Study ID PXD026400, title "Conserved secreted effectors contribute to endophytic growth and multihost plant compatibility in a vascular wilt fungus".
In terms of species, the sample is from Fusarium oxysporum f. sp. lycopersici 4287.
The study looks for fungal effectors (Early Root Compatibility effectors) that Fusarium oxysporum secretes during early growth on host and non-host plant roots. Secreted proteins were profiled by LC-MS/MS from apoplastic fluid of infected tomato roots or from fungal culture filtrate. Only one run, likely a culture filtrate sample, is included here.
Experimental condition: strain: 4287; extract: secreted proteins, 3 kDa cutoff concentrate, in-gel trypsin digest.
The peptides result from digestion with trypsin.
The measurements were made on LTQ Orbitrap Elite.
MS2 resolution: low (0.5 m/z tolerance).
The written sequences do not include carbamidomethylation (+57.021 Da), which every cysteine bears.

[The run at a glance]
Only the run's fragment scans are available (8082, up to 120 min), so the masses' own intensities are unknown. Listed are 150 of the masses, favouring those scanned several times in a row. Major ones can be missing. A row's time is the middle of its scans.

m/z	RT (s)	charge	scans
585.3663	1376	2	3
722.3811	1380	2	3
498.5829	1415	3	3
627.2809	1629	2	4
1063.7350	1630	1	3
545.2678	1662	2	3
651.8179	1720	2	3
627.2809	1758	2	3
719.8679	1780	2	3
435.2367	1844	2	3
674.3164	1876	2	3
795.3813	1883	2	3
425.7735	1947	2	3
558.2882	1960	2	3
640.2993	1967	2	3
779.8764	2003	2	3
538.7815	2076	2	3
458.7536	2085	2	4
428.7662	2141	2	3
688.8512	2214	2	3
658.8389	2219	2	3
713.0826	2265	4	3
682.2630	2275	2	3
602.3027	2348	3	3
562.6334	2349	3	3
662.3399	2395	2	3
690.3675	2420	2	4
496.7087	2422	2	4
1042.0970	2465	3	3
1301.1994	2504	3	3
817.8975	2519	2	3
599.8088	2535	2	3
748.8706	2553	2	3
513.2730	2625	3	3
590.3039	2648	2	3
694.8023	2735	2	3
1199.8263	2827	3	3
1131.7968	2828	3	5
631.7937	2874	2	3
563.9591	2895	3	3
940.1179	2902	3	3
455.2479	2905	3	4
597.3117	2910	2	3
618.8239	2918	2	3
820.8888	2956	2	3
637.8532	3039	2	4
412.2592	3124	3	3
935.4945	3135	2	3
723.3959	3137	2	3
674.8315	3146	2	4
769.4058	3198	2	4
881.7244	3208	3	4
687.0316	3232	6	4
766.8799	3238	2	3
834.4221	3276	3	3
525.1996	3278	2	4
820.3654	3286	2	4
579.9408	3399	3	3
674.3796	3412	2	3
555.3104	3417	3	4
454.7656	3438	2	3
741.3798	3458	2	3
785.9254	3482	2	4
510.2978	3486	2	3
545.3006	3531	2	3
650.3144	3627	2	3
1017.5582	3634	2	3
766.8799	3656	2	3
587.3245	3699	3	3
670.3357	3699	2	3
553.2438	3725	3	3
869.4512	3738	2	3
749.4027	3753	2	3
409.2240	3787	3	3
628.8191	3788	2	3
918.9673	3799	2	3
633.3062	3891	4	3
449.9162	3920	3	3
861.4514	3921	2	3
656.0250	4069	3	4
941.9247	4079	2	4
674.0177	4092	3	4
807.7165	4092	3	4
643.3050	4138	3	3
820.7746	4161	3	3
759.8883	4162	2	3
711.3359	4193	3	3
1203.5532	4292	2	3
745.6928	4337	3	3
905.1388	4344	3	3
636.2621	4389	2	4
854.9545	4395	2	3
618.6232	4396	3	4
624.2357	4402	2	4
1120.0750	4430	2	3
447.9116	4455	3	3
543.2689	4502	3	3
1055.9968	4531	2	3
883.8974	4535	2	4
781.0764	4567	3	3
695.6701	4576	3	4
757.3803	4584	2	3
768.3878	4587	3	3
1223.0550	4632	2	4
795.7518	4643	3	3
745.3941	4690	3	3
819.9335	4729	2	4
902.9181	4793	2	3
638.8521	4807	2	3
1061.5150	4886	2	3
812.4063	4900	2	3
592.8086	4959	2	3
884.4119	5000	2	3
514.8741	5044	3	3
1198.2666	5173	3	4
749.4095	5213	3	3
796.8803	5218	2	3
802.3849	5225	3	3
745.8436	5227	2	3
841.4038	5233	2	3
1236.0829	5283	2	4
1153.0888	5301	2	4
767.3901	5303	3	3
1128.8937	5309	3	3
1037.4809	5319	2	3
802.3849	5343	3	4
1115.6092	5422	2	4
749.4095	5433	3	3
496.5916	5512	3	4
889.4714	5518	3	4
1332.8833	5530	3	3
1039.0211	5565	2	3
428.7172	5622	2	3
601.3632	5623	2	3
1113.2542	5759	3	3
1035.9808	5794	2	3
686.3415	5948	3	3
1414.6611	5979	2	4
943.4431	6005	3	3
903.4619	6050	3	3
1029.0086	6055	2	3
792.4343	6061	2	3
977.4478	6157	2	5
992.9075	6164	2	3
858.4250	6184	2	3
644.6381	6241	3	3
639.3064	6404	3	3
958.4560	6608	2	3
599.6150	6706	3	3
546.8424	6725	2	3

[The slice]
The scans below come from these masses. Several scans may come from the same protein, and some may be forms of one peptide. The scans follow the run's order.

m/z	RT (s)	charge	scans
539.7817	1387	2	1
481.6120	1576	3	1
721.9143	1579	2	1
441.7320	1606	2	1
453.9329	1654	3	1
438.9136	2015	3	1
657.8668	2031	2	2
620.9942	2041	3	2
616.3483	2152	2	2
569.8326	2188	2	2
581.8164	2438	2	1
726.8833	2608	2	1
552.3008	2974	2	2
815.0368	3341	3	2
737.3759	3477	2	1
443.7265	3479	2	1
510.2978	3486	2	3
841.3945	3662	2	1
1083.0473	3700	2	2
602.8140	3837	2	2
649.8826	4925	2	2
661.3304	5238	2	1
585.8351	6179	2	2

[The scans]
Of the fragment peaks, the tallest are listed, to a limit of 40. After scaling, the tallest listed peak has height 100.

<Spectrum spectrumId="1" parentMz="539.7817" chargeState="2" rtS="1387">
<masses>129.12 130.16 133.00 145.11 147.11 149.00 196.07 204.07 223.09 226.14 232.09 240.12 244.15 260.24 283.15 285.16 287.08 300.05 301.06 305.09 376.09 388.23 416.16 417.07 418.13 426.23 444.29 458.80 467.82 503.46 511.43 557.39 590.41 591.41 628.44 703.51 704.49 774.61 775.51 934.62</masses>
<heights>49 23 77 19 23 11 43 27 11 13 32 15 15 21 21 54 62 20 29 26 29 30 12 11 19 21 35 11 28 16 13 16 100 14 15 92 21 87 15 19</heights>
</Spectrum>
Assignments: 147.11 (y1 +K), 260.24 (y2 +L), 388.23 (y3 +K), 503.46 (y4 +D), 590.41 (y5 +S), 703.51 (y6 +I), 774.61 (y7 +A), 934.62 (y8 +C), 467.82 (y8++), 511.43 (y9++ +S), 145.11 (b2 +GS), 305.09 (b3 +C), 376.09 (b4 +A), 129.12 (y1-H2O), 287.08 (b3-H2O), 591.41 (y5 isotope), 704.49 (y6 isotope), 775.51 (y7 isotope)
Leading candidate: GSCAISDKLK, probability 99%
Protein: Peptide hydrolase (FOXG_02417, A0A0J9UEX1)

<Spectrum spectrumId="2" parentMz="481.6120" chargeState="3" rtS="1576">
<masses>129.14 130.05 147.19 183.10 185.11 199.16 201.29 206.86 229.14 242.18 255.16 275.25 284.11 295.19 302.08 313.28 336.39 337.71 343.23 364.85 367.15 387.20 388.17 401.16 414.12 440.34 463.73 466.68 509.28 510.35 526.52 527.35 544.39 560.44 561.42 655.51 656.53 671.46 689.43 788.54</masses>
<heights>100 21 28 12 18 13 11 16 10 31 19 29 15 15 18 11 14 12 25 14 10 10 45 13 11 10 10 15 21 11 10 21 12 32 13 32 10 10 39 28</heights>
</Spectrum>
Assignments: 147.19 (y1 +K), 275.25 (y2 +K), 388.17 (y3 +I), 560.44 (y5 +GD), 689.43 (y6 +E), 788.54 (y7 +V), 242.18 (b2 +KL), 343.23 (b3 +T), 440.34 (b4 +P), 527.35 (b5 +S), 655.51 (b6 +Q), 129.14 (y1-H2O), 336.39 (y6-H2O++), 561.42 (y5 isotope), 656.53 (b6 isotope)
Leading candidate: KLTPSQVEGDIKK, probability 99%
Protein: Peptide hydrolase (FOXG_02417, A0A0J9UEX1)

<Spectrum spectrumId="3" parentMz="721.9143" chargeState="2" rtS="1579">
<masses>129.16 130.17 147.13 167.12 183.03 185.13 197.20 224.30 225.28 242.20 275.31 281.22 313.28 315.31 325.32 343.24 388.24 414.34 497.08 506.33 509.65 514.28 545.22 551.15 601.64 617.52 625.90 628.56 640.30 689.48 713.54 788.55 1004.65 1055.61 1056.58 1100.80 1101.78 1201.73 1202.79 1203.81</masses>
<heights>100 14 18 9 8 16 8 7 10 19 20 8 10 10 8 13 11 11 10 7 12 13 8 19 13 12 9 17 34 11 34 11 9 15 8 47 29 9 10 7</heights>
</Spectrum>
Same neutral mass as scan 2, at another charge and at about the same time. The peaks in common include that scan's b2, b3, y1, y2, y3, y6 and y7.
Assignments: 147.13 (y1 +K), 275.31 (y2 +K), 388.24 (y3 +I), 689.48 (y6 +EGD), 788.55 (y7 +V), 1100.80 (y10 +PSQ), 551.15 (y10++), 1201.73 (y11 +T), 601.64 (y11++), 242.20 (b2 +KL), 343.24 (b3 +T), 1055.61 (b10), 129.16 (y1-H2O), 224.30 (b2-H2O), 225.28 (b2-NH3), 325.32 (b3-H2O), 315.31 (a3), 1056.58 (b10 isotope), 1101.78 (y10 isotope)
Leading candidate: KLTPSQVEGDIKK, probability 99%
Protein: Peptide hydrolase (FOXG_02417, A0A0J9UEX1)

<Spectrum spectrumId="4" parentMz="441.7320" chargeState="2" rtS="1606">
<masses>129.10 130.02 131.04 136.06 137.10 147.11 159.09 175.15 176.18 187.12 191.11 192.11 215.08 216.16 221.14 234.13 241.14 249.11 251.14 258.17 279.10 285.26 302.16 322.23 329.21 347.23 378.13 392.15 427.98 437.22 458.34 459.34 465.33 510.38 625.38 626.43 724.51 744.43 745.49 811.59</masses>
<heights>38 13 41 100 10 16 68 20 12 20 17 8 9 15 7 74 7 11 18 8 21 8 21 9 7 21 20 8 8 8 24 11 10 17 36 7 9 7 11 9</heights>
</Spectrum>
Assignments: 147.11 (y1 +K), 234.13 (y2 +S), 347.23 (y3 +I), 510.38 (y4 +Y), 625.38 (y5 +D), 724.51 (y6 +V), 159.09 (b2 +AS), 258.17 (b3 +V), 129.10 (y1-H2O), 216.16 (y2-H2O), 329.21 (y3-H2O), 241.14 (b3-NH3), 131.04 (a2), 136.06 (imm Y), 626.43 (y5 isotope)
Leading candidate: ASVDYISK, probability 99%
Protein: Peptide hydrolase (FOXG_02417, A0A0J9UEX1)

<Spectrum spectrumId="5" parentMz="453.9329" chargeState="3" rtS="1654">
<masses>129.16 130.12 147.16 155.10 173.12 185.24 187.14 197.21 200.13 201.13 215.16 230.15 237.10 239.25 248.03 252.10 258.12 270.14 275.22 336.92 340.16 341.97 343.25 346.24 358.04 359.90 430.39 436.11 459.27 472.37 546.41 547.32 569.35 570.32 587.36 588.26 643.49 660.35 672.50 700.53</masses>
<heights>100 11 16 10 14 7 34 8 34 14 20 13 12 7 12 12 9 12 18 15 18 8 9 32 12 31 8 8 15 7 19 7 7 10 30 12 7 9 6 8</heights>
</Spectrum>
Assignments: 147.16 (y1 +K), 275.22 (y2 +K), 346.24 (y3 +A), 459.27 (y4 +I), 546.41 (y5 +S), 660.35 (y6 +N), 340.16 (y9+++ +EDL), 230.15 (b2 +KT), 343.25 (b3 +L), 472.37 (b4 +E), 587.36 (b5 +D), 700.53 (b6 +L), 129.16 (y1-H2O), 569.35 (b5-H2O), 570.32 (b5-NH3), 547.32 (y5 isotope), 588.26 (b5 isotope)
Leading candidate: KTLEDLNSIAKK, probability 99%
Protein: Peptide hydrolase (FOXG_02417, A0A0J9UEX1)

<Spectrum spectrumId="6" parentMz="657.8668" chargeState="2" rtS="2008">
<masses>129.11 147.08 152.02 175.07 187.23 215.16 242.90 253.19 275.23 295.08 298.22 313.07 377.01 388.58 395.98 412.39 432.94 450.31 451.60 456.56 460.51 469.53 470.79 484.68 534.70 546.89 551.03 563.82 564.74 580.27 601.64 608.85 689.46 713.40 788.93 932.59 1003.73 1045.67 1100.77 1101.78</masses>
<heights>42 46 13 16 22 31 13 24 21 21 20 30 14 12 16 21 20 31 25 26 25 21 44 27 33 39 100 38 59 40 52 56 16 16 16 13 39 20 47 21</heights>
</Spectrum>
Compared with scan 3, this peptide measures about 128.10 Da lighter. Shared peaks include scan 3's y1, y2, y3, y6, y10, y10++ and y11++. Moved by the same mass: scan 3's b3 to 215.16 (b2 here).
Assignments: 147.08 (y1 +K), 275.23 (y2 +K), 388.58 (y3 +I), 689.46 (y6 +EGD), 1003.73 (y9 +SQV), 1100.77 (y10 +P), 551.03 (y10++), 601.64 (y11++ +T), 215.16 (b2 +LT), 129.11 (y1-H2O), 187.23 (a2), 1101.78 (y10 isotope)
Leading candidate: LTPSQVEGDIKK, probability 99%
Protein: Peptide hydrolase (FOXG_02417, A0A0J9UEX1)

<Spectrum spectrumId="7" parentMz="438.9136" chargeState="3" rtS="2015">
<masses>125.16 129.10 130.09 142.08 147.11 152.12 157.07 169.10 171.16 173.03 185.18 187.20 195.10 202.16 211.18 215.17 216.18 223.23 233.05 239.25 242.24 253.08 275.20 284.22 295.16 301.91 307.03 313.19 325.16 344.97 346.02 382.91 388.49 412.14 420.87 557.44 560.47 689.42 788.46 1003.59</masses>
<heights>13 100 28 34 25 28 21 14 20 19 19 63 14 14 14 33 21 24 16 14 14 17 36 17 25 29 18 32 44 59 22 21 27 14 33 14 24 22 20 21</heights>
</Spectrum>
Same neutral mass as scan 6, at another charge and at about the same time. Recurring here: scan 6's b2, y1, y2, y6 and y9.
Assignments: 147.11 (y1 +K), 275.20 (y2 +K), 560.47 (y5 +GDI), 689.42 (y6 +E), 344.97 (y6++), 788.46 (y7 +V), 1003.59 (y9 +SQ), 215.17 (b2 +LT), 129.10 (y1-H2O), 187.20 (a2), 284.22 (a3)
Leading candidate: LTPSQVEGDIKK, probability 99%
Protein: Peptide hydrolase (FOXG_02417, A0A0J9UEX1)

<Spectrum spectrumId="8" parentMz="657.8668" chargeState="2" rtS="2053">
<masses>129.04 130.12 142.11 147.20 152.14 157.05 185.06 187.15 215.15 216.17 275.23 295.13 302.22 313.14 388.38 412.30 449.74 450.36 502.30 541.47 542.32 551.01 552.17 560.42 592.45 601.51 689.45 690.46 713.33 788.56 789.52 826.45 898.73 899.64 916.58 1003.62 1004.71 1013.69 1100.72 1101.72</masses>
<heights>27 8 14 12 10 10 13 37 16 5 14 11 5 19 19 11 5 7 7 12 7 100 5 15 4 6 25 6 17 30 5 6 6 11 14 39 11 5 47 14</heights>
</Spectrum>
The same precursor as scan 6. The peaks in common include that scan's y1, y2, y3, y6, y9, y10, y10++ and y11++.
Assignments: 147.20 (y1 +K), 275.23 (y2 +K), 388.38 (y3 +I), 560.42 (y5 +GD), 689.45 (y6 +E), 788.56 (y7 +V), 916.58 (y8 +Q), 1003.62 (y9 +S), 502.30 (y9++), 1100.72 (y10 +P), 551.01 (y10++), 601.51 (y11++ +T), 215.15 (b2 +LT), 449.74 (y8-H2O++), 592.45 (y11-H2O++), 187.15 (a2), 690.46 (y6 isotope), 789.52 (y7 isotope), 1004.71 (y9 isotope), 1101.72 (y10 isotope)
Leading candidate: LTPSQVEGDIKK, probability 99%
Protein: Peptide hydrolase (FOXG_02417, A0A0J9UEX1)

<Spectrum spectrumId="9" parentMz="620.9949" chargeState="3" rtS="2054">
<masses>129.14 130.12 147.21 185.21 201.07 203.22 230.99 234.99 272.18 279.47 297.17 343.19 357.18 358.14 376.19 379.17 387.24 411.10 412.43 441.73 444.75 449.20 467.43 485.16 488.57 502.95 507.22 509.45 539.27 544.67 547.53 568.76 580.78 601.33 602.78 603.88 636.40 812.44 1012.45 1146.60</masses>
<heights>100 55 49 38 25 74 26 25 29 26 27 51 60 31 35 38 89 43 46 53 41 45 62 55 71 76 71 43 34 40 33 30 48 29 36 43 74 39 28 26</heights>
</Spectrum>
Assignments: 147.21 (y1 +K), 507.22 (b4), 129.14 (y1-H2O), 544.67 (y9++ or y14+++)
Leading candidate: TQNYVAPDELKDNILK, probability 50%; else something else, probability 50%
Protein: Uncharacterized protein (FOXG_02303, A0A0J9WI16), if the peptide is right

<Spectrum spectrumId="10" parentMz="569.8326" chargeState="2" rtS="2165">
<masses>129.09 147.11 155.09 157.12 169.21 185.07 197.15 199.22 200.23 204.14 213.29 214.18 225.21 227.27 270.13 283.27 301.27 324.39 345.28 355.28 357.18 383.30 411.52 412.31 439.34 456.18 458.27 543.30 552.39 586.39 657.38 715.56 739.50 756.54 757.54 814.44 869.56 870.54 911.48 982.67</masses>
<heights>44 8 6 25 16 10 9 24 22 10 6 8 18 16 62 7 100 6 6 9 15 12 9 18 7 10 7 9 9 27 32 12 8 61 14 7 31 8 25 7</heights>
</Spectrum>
Assignments: 147.11 (y1 +K), 204.14 (y2 +G), 301.27 (y3 +P), 543.30 (y5 +NQ), 657.38 (y6 +N), 756.54 (y7 +V), 869.56 (y8 +L), 982.67 (y9 +L), 157.12 (b2 +GV), 270.13 (b3 +L), 383.30 (b4 +L), 283.27 (y3-H2O), 412.31 (y4-NH3), 739.50 (y7-NH3), 129.09 (a2), 355.28 (a4), 757.54 (y7 isotope), 870.54 (y8 isotope)
Leading candidate: GVLLVNNQPGK, probability 99%
Protein: Peptide hydrolase (FOXG_02417, A0A0J9UEX1)

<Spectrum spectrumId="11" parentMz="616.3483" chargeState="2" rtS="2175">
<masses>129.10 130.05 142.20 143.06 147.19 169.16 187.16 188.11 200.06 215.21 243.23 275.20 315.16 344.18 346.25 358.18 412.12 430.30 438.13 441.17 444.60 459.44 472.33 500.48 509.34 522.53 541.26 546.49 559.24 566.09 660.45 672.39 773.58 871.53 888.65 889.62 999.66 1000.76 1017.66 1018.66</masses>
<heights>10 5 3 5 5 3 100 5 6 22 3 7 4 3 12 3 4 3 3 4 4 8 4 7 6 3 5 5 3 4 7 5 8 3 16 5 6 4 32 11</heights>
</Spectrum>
Relative to scan 5, the neutral mass is about 128.09 Da lighter. Shared peaks include that scan's y1, y2, y3, y4, y5 and y6. Moved by the same mass: scan 5's b3 to 215.21 (b2 here), b4 to 344.18 (b3 here).
Assignments: 147.19 (y1 +K), 275.20 (y2 +K), 346.25 (y3 +A), 459.44 (y4 +I), 546.49 (y5 +S), 660.45 (y6 +N), 773.58 (y7 +L), 888.65 (y8 +D), 1017.66 (y9 +E), 509.34 (y9++), 566.09 (y10++ +L), 215.21 (b2 +TL), 344.18 (b3 +E), 129.10 (y1-H2O), 871.53 (y8-NH3), 999.66 (y9-H2O), 187.16 (a2), 889.62 (y8 isotope), 1000.76 (y9-H2O isotope), 1018.66 (y9 isotope)
Leading candidate: TLEDLNSIAKK, probability 99%
Protein: Peptide hydrolase (FOXG_02417, A0A0J9UEX1)

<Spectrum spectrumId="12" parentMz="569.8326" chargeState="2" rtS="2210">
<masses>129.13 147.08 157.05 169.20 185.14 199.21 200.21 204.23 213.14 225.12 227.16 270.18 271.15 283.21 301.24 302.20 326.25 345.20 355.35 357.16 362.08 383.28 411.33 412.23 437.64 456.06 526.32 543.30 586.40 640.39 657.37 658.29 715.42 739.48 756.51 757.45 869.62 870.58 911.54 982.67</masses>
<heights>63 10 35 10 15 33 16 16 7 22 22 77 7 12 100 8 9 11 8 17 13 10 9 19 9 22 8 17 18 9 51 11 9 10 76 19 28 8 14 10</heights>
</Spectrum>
The same precursor as scan 10. Shared peaks include that scan's y1, y2, y3, y5, y6, y7, y8 and y9.
Assignments: 147.08 (y1 +K), 204.23 (y2 +G), 301.24 (y3 +P), 543.30 (y5 +NQ), 657.37 (y6 +N), 756.51 (y7 +V), 869.62 (y8 +L), 982.67 (y9 +L), 157.05 (b2 +GV), 270.18 (b3 +L), 383.28 (b4 +L), 283.21 (y3-H2O), 411.33 (y4-H2O), 412.23 (y4-NH3), 526.32 (y5-NH3), 640.39 (y6-NH3), 739.48 (y7-NH3), 129.13 (a2), 355.35 (a4), 658.29 (y6 isotope), 757.45 (y7 isotope), 870.58 (y8 isotope)
Leading candidate: GVLLVNNQPGK, probability 99%
Protein: Peptide hydrolase (FOXG_02417, A0A0J9UEX1)

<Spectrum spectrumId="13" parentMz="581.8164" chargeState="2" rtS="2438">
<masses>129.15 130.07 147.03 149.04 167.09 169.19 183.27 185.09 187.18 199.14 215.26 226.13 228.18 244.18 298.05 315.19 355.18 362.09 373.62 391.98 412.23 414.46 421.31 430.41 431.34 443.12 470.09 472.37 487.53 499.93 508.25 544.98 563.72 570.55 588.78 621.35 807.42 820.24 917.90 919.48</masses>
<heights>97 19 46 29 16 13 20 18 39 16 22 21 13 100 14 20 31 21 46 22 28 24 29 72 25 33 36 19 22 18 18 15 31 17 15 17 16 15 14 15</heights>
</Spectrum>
Assignments: 147.03 (y1 +K), 244.18 (y2 +P), 621.35 (y5 +TFE), 807.42 (y6 +W), 228.18 (b2 +KV), 919.48 (b7), 129.15 (y1-H2O), 226.13 (y2-H2O)
Leading candidate: KVQWTFEPK, probability 99%
Protein: Xanthan lyase (FOXG_09561, A0A0J9VBN6)

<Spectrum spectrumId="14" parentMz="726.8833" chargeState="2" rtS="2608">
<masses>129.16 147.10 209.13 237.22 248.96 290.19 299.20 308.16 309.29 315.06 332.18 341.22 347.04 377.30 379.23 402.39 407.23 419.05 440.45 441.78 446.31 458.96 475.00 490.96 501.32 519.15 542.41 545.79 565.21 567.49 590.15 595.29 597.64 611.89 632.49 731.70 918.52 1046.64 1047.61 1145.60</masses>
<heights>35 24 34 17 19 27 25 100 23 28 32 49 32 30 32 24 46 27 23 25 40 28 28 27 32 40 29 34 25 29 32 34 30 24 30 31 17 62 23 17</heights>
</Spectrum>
Assignments: 147.10 (y1 +K), 332.18 (y3 +QG), 446.31 (y4 +N), 632.49 (y5 +W), 1046.64 (y9), 1145.60 (y10 +V), 308.16 (b3 +LGH), 407.23 (b4 +V), 129.16 (y1-H2O), 290.19 (b3-H2O), 379.23 (a4), 1047.61 (y9 isotope)
Leading candidate: LGHVATELWNQGK, probability 99%
Protein: FAD-binding PCMH-type domain-containing protein (FOXG_13010, A0A0J9VS85)

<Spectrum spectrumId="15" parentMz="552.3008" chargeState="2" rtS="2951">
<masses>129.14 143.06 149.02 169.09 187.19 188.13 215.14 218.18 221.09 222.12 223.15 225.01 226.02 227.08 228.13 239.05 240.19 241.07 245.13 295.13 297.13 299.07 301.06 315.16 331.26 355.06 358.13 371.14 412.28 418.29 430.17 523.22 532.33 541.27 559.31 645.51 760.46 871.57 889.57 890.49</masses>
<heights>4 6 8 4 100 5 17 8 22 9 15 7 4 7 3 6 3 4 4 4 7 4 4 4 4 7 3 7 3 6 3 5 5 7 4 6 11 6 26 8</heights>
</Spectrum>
Relative to scan 11, this peptide measures about 128.10 Da lighter. The peaks in common include that scan's b2. Shifted by that mass: scan 11's y3 to 218.18 (y2 here), y4 to 331.26 (y3 here), y5 to 418.29 (y4 here), y6 to 532.33 (y5 here), y7 to 645.51 (y6 here).
Assignments: 218.18 (y2 +AK), 331.26 (y3 +I), 418.29 (y4 +S), 532.33 (y5 +N), 645.51 (y6 +L), 760.46 (y7 +D), 889.57 (y8 +E), 215.14 (b2 +TL), 129.14 (y1-H2O), 871.57 (y8-H2O), 187.19 (a2), 890.49 (y8 isotope)
Leading candidate: TLEDLNSIAK, probability 99%
Protein: Peptide hydrolase (FOXG_02417, A0A0J9UEX1)

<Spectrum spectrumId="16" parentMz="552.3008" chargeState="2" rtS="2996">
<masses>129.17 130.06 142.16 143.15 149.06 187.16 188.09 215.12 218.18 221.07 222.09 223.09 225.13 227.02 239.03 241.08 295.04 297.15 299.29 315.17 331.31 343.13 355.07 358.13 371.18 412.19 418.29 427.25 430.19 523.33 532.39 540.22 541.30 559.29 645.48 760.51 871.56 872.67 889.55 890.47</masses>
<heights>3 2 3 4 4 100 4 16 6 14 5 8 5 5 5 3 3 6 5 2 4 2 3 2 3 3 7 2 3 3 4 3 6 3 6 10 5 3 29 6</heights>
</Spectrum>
Same precursor as scan 15. The peaks in common include scan 15's b2, y2, y3, y4, y5, y6, y7 and y8.
Assignments: 218.18 (y2 +AK), 331.31 (y3 +I), 418.29 (y4 +S), 532.39 (y5 +N), 645.48 (y6 +L), 760.51 (y7 +D), 889.55 (y8 +E), 215.12 (b2 +TL), 129.17 (y1-H2O), 871.56 (y8-H2O), 187.16 (a2), 872.67 (y8-H2O isotope), 890.47 (y8 isotope)
Leading candidate: TLEDLNSIAK, probability 99%
Protein: Peptide hydrolase (FOXG_02417, A0A0J9UEX1)

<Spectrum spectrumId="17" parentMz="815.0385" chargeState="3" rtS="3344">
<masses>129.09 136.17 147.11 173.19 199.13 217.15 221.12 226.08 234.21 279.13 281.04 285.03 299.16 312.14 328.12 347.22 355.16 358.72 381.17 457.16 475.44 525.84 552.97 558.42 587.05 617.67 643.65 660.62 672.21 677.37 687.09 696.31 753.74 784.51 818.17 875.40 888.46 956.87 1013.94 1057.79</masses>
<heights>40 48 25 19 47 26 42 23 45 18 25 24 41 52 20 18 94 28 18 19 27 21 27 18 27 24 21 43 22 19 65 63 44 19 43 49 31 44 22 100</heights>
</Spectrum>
Assignments: 147.11 (y1 +K), 234.21 (y2 +S), 347.22 (y3 +L), 475.44 (y4 +Q), 677.37 (y6 +SD), 888.46 (y9 +PGG), 660.62 (y13++), 696.31 (y14++ +A), 753.74 (y15++ +D), 818.17 (y16++ +E), 956.87 (y18++ +YN), 1013.94 (y19++ +D), 1057.79 (y20++ +S), 217.15 (b2 +ES), 129.09 (y1-H2O), 199.13 (b2-H2O), 136.17 (imm Y)
Leading candidate: ESISDYNEDAAGFRPGGSDQLSK, probability 99%
Protein: Xanthan lyase (FOXG_09561, A0A0J9VBN6)

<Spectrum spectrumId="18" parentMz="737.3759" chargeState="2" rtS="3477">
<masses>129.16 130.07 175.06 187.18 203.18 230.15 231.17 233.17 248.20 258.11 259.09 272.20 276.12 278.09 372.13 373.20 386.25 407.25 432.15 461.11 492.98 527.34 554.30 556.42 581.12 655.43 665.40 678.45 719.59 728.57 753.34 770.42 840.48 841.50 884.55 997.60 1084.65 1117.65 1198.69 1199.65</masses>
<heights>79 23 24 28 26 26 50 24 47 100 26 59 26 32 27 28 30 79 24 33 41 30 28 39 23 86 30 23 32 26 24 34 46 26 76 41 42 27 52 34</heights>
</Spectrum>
Assignments: 175.06 (y1 +R), 272.20 (y2 +P), 386.25 (y3 +N), 556.42 (y5 +GI), 655.43 (y6 +V), 770.42 (y7 +D), 884.55 (y8 +N), 997.60 (y9 +L), 1084.65 (y10 +S), 1198.69 (y11 +N), 276.12 (b2 +QF), 258.11 (b2-H2O), 372.13 (b3-H2O), 373.20 (b3-NH3), 248.20 (a2), 728.57 (prec-H2O++), 1199.65 (y11 isotope)
Leading candidate: QFNSLNDVGINPR, probability 99%
Protein: Gluconolactonase (FOXG_16906, A0A0J9WVK3)

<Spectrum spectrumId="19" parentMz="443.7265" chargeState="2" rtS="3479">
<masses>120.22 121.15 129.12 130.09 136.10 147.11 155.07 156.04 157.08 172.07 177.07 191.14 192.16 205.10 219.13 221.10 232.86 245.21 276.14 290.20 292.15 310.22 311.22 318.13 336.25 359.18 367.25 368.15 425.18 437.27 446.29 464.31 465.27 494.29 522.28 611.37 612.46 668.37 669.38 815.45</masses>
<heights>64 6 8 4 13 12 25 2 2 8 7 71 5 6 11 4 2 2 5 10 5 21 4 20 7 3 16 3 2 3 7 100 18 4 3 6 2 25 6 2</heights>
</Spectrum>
Assignments: 147.11 (y1 +K), 310.22 (y2 +Y), 367.25 (y3 +G), 464.31 (y4 +P), 611.37 (y5 +F), 668.37 (y6 +G), 815.45 (y7 +F), 219.13 (b2 +AF), 276.14 (b3 +G), 129.12 (y1-H2O), 292.15 (y2-H2O), 446.29 (y4-H2O), 191.14 (a2), 120.22 (imm F), 136.10 (imm Y), 368.15 (y3 isotope), 465.27 (y4 isotope), 612.46 (y5 isotope), 669.38 (y6 isotope)
Leading candidate: AFGFPGYK, probability 99%
Protein: Peptide hydrolase (FOXG_02417, A0A0J9UEX1)

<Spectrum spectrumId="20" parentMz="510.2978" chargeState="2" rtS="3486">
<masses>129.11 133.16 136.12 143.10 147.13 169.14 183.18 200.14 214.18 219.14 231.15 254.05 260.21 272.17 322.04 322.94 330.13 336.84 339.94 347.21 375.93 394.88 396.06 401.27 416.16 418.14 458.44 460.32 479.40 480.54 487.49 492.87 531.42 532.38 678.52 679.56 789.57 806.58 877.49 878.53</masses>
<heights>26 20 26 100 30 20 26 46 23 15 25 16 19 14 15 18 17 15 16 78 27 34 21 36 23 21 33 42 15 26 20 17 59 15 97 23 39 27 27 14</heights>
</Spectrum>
Assignments: 147.13 (y1 +K), 260.21 (y2 +L), 347.21 (y3 +S), 460.32 (y4 +L), 531.42 (y5 +A), 678.52 (y6 +F), 339.94 (y6++), 806.58 (y7 +Q), 877.49 (y8 +A), 143.10 (b2 +AA), 214.18 (b3 +A), 129.11 (y1-H2O), 532.38 (y5 isotope), 679.56 (y6 isotope), 878.53 (y8 isotope)
Leading candidate: AAAQFALSLK, probability 99%
Protein: Peptide hydrolase (FOXG_02417, A0A0J9UEX1)

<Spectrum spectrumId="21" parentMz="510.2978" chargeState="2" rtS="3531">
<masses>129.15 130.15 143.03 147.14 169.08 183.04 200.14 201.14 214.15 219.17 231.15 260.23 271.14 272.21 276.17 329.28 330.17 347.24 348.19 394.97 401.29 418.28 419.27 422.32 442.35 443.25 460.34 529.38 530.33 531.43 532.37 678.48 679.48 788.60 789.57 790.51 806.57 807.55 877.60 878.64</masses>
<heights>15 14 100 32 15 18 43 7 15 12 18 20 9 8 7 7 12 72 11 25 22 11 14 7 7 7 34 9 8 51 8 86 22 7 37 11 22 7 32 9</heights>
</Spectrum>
Same precursor as scan 20. The peaks in common include scan 20's y1, y2, y3, y4, y5, y6, y7 and y8.
Assignments: 147.14 (y1 +K), 260.23 (y2 +L), 347.24 (y3 +S), 460.34 (y4 +L), 531.43 (y5 +A), 678.48 (y6 +F), 806.57 (y7 +Q), 877.60 (y8 +A), 143.03 (b2 +AA), 214.15 (b3 +A), 129.15 (y1-H2O), 329.28 (y3-H2O), 330.17 (y3-NH3), 442.35 (y4-H2O), 788.60 (y7-H2O), 394.97 (y7-H2O++), 532.37 (y5 isotope), 679.48 (y6 isotope), 807.55 (y7 isotope), 878.64 (y8 isotope)
Leading candidate: AAAQFALSLK, probability 99%
Protein: Peptide hydrolase (FOXG_02417, A0A0J9UEX1)

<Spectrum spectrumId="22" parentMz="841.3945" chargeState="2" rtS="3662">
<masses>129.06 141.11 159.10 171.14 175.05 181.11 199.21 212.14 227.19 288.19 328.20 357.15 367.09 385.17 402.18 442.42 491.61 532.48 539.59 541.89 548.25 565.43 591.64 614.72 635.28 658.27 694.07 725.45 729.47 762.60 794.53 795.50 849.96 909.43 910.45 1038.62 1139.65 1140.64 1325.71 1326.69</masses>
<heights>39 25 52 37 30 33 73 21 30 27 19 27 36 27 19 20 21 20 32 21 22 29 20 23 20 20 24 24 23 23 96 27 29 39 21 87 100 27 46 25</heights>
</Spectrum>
Assignments: 175.05 (y1 +R), 288.19 (y2 +L), 402.18 (y3 +N), 565.43 (y4 +Y), 794.53 (y7 +GTA), 909.43 (y8 +D), 1038.62 (y9 +E), 1139.65 (y10 +T), 1325.71 (y11 +W), 762.60 (y13++ +PT), 357.15 (b4), 385.17 (y3-NH3), 548.25 (y4-NH3), 141.11 (b2-H2O), 795.50 (y7 isotope), 910.45 (y8 isotope), 1140.64 (y10 isotope), 1326.69 (y11 isotope)
Leading candidate: GTPTWTEDGTAYNLR, probability 99%
Protein: FAD-binding PCMH-type domain-containing protein (FOXG_13010, A0A0J9VS85)

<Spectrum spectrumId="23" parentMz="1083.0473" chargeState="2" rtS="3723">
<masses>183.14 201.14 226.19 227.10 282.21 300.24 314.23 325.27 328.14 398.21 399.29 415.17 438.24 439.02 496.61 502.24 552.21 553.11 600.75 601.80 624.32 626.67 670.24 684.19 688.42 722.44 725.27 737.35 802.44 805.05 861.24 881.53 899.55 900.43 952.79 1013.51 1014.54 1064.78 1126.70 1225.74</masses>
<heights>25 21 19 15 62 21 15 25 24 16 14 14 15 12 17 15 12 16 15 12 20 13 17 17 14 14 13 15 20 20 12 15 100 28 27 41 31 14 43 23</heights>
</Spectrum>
Assignments: 688.42 (y6), 802.44 (y7 +N), 899.55 (y8 +P), 1013.51 (y9 +N), 1126.70 (y10 +I), 1225.74 (y11 +V), 201.14 (b2 +VT), 300.24 (b3 +V), 399.29 (b4 +V), 881.53 (y8-H2O), 183.14 (b2-H2O), 282.21 (b3-H2O), 900.43 (y8 isotope), 1014.54 (y9 isotope)
Leading candidate: VTVVDSNPQVINPNGGTYYK, probability 99%
Protein: Gluconolactonase (FOXG_16906, A0A0J9WVK3)

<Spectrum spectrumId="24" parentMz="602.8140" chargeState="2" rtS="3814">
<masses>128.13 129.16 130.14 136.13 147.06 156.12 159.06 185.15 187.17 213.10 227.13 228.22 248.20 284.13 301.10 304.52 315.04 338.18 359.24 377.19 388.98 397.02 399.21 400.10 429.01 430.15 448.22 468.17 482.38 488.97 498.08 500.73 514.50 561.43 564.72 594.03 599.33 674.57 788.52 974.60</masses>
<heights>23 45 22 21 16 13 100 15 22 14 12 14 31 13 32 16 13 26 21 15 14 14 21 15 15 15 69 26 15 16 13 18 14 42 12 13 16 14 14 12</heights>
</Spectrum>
Assignments: 147.06 (y1 +K), 248.20 (y2 +T), 377.19 (y3 +E), 448.22 (y4 +A), 561.43 (y5 +I), 788.52 (y7 +NI), 974.60 (y8 +W), 129.16 (y1-H2O), 359.24 (y3-H2O), 213.10 (b2-H2O), 399.21 (b3-H2O), 594.03 (prec-H2O++), 159.06 (imm W)
Leading candidate: ETWNIIAETK, probability 99%
Protein: Peptide hydrolase (FOXG_02417, A0A0J9UEX1)

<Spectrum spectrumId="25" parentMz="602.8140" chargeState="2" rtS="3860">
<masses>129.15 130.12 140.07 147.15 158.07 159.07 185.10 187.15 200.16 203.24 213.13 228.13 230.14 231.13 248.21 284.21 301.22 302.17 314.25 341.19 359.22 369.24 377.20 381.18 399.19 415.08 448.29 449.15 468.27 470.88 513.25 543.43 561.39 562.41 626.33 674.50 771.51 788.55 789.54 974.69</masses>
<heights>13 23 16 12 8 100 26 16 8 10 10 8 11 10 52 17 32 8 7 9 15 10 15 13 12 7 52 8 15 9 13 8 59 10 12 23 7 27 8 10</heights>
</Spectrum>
The same precursor as scan 24. Recurring here: that scan's y1, y2, y3, y4, y5, y7 and y8.
Assignments: 147.15 (y1 +K), 248.21 (y2 +T), 377.20 (y3 +E), 448.29 (y4 +A), 561.39 (y5 +I), 674.50 (y6 +I), 788.55 (y7 +N), 974.69 (y8 +W), 231.13 (b2 +ET), 129.15 (y1-H2O), 130.12 (y1-NH3), 230.14 (y2-H2O), 359.22 (y3-H2O), 543.43 (y5-H2O), 771.51 (y7-NH3), 213.13 (b2-H2O), 399.19 (b3-H2O), 513.25 (b4-H2O), 626.33 (b5-H2O), 203.24 (a2), 159.07 (imm W), 449.15 (y4 isotope), 562.41 (y5 isotope), 789.54 (y7 isotope)
Leading candidate: ETWNIIAETK, probability 99%
Protein: Peptide hydrolase (FOXG_02417, A0A0J9UEX1)

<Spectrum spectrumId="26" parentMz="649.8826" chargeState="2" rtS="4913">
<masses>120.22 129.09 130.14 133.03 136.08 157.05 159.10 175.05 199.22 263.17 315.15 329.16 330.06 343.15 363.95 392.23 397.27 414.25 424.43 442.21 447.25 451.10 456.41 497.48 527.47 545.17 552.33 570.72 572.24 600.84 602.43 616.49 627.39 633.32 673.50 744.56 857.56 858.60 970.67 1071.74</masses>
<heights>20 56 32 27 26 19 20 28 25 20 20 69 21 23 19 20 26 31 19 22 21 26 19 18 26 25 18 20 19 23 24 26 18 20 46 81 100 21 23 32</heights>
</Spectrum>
Assignments: 602.43 (y4), 673.50 (y5 +A), 744.56 (y6 +A), 857.56 (y7 +L), 970.67 (y8 +I), 600.84 (y11++ +GGD), 157.05 (b2 +VG), 329.16 (b4 +GD), 442.21 (b5 +I), 129.09 (a2), 414.25 (a5), 159.10 (imm W), 858.60 (y7 isotope)
Leading candidate: VGGDILAAWLRK, probability 99%
Protein: Peptide hydrolase (FOXG_02417, A0A0J9UEX1)

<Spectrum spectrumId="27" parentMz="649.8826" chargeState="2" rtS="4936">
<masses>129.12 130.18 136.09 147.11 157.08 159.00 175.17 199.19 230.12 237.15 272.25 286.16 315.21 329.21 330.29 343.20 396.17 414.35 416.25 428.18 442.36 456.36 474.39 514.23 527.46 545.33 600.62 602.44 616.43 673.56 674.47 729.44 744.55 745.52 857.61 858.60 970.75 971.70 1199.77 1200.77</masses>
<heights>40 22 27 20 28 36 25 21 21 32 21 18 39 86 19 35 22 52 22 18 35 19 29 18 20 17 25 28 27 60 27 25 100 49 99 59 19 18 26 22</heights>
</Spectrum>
Same precursor as scan 26 and at about the same time. Recurring here: scan 26's b4, b5, y4, y5, y6, y7, y8 and y11++.
Assignments: 147.11 (y1 +K), 416.25 (y3 +LR), 602.44 (y4 +W), 673.56 (y5 +A), 744.55 (y6 +A), 857.61 (y7 +L), 970.75 (y8 +I), 1199.77 (y11 +GGD), 600.62 (y11++), 157.08 (b2 +VG), 329.21 (b4 +GD), 442.36 (b5 +I), 286.16 (y2-NH3), 129.12 (a2), 414.35 (a5), 159.00 (imm W), 674.47 (y5 isotope), 745.52 (y6 isotope), 858.60 (y7 isotope), 1200.77 (y11 isotope)
Leading candidate: VGGDILAAWLRK, probability 99%
Protein: Peptide hydrolase (FOXG_02417, A0A0J9UEX1)

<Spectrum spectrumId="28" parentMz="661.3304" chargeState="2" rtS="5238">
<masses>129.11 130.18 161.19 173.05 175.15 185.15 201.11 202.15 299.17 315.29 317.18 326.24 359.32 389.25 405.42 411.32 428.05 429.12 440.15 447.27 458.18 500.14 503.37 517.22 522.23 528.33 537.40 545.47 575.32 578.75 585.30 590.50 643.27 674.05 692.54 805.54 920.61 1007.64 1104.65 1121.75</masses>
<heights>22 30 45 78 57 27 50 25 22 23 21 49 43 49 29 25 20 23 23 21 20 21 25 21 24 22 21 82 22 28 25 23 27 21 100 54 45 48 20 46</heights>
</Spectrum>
Assignments: 175.15 (y1 +R), 359.32 (y3 +AI), 545.47 (y4 +W), 692.54 (y5 +F), 805.54 (y6 +L), 920.61 (y7 +D), 1007.64 (y8 +S), 1121.75 (y9 +N), 201.11 (b2 +AE), 315.29 (b3 +N), 517.22 (b5 +SD), 528.33 (y4-NH3), 1104.65 (y9-NH3), 500.14 (b5-NH3), 173.05 (a2)
Leading candidate: AENSDLFWAIR, probability 99%
Protein: FAD-binding PCMH-type domain-containing protein (FOXG_13010, A0A0J9VS85)

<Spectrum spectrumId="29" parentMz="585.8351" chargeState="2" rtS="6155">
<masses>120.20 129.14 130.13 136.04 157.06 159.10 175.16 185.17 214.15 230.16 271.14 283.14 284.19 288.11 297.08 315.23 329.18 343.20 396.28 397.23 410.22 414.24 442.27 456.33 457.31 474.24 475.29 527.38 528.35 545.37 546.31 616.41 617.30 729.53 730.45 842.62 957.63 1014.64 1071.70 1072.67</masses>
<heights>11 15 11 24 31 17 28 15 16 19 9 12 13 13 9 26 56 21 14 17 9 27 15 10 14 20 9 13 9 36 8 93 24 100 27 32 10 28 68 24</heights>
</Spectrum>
Against scan 26, this peptide measures about 128.10 Da lighter. Recurring here: that scan's b2, b4 and b5. Shifted by that mass: that scan's y4 to 474.24 (y3 here), y5 to 545.37 (y4 here), y6 to 616.41 (y5 here), y7 to 729.53 (y6 here), y8 to 842.62 (y7 here).
Assignments: 175.16 (y1 +R), 288.11 (y2 +L), 474.24 (y3 +W), 545.37 (y4 +A), 616.41 (y5 +A), 729.53 (y6 +L), 842.62 (y7 +I), 957.63 (y8 +D), 1014.64 (y9 +G), 1071.70 (y10 +G), 157.06 (b2 +VG), 214.15 (b3 +G), 329.18 (b4 +D), 442.27 (b5 +I), 271.14 (y2-NH3), 456.33 (y3-H2O), 457.31 (y3-NH3), 129.14 (a2), 414.24 (a5), 527.38 (y4-H2O or a6), 159.10 (imm W), 475.29 (y3 isotope), 546.31 (y4 isotope), 617.30 (y5 isotope), 730.45 (y6 isotope), 1072.67 (y10 isotope)
Leading candidate: VGGDILAAWLR, probability 99%
Protein: Peptide hydrolase (FOXG_02417, A0A0J9UEX1)

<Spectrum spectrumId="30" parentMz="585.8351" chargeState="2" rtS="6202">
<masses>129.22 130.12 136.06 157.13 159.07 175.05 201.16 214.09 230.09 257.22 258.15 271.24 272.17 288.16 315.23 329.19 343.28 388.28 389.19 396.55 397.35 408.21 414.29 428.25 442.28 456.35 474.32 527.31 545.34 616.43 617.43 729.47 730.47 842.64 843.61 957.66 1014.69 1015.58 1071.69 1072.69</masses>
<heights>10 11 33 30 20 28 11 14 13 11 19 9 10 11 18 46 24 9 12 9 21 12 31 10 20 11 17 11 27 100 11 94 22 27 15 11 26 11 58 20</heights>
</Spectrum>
The same precursor as scan 29. Recurring here: scan 29's y3, y4, y5, y6, y7, y8, y9 and y10.
Assignments: 175.05 (y1 +R), 288.16 (y2 +L), 474.32 (y3 +W), 545.34 (y4 +A), 616.43 (y5 +A), 729.47 (y6 +L), 842.64 (y7 +I), 957.66 (y8 +D), 1014.69 (y9 +G), 1071.69 (y10 +G), 157.13 (b2 +VG), 214.09 (b3 +G), 329.19 (b4 +D), 442.28 (b5 +I), 271.24 (y2-NH3), 456.35 (y3-H2O), 129.22 (a2), 414.29 (a5), 527.31 (y4-H2O or a6), 159.07 (imm W), 617.43 (y5 isotope), 730.47 (y6 isotope), 843.61 (y7 isotope), 1015.58 (y9 isotope), 1072.69 (y10 isotope)
Leading candidate: VGGDILAAWLR, probability 99%
Protein: Peptide hydrolase (FOXG_02417, A0A0J9UEX1)

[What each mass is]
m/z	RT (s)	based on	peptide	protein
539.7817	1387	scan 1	GSCAISDKLK	Peptide hydrolase (A0A0J9UEX1)
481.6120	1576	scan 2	KLTPSQVEGDIKK	Peptide hydrolase (A0A0J9UEX1)
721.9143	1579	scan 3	KLTPSQVEGDIKK	Peptide hydrolase (A0A0J9UEX1)
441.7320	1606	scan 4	ASVDYISK	Peptide hydrolase (A0A0J9UEX1)
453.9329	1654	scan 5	KTLEDLNSIAKK	Peptide hydrolase (A0A0J9UEX1)
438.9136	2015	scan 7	LTPSQVEGDIKK	Peptide hydrolase (A0A0J9UEX1)
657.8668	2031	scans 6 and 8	LTPSQVEGDIKK	Peptide hydrolase (A0A0J9UEX1)
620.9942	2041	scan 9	TQNYVAPDELKDNILK (uncertain)	Uncharacterized protein (A0A0J9WI16), if the peptide is right
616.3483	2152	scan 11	TLEDLNSIAKK	Peptide hydrolase (A0A0J9UEX1)
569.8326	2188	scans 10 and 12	GVLLVNNQPGK	Peptide hydrolase (A0A0J9UEX1)
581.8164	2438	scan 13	KVQWTFEPK	Xanthan lyase (A0A0J9VBN6)
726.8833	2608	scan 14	LGHVATELWNQGK	FAD-binding PCMH-type domain-containing protein (A0A0J9VS85)
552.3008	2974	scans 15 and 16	TLEDLNSIAK	Peptide hydrolase (A0A0J9UEX1)
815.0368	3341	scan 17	ESISDYNEDAAGFRPGGSDQLSK	Xanthan lyase (A0A0J9VBN6)
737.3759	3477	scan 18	QFNSLNDVGINPR	Gluconolactonase (A0A0J9WVK3)
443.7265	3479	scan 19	AFGFPGYK	Peptide hydrolase (A0A0J9UEX1)
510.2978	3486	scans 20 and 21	AAAQFALSLK	Peptide hydrolase (A0A0J9UEX1)
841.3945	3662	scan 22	GTPTWTEDGTAYNLR	FAD-binding PCMH-type domain-containing protein (A0A0J9VS85)
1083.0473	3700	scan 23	VTVVDSNPQVINPNGGTYYK	Gluconolactonase (A0A0J9WVK3)
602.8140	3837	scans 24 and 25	ETWNIIAETK	Peptide hydrolase (A0A0J9UEX1)
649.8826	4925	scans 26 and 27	VGGDILAAWLRK	Peptide hydrolase (A0A0J9UEX1)
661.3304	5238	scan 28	AENSDLFWAIR	FAD-binding PCMH-type domain-containing protein (A0A0J9VS85)
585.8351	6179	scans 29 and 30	VGGDILAAWLR	Peptide hydrolase (A0A0J9UEX1)

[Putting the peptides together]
- Scans 1, 2, 3, 4, 5, 6, 7, 8, 10, 11, 12, 15, 16, 19, 20, 21, 24, 25, 26, 27, 29 and 30: 13 peptides of Peptide hydrolase (FOXG_02417, A0A0J9UEX1). These scans cover residues 22-34, 39-50, 56-71, 162-171, 180-190, 243-252, 359-370 and 436-445 of its 491 residues.
- Scans 13 and 17: 2 peptides of Xanthan lyase (FOXG_09561, A0A0J9VBN6). These scans cover residues 178-186 and 261-283 of its 604 residues.
- Scans 14, 22 and 28: 3 peptides of FAD-binding PCMH-type domain-containing protein (FOXG_13010, A0A0J9VS85). These scans cover residues 45-59, 137-149 and 203-213 of its 495 residues.
- Scans 18 and 23: 2 peptides of Gluconolactonase (FOXG_16906, A0A0J9WVK3). These scans cover residues 152-171 and 211-223 of its 400 residues.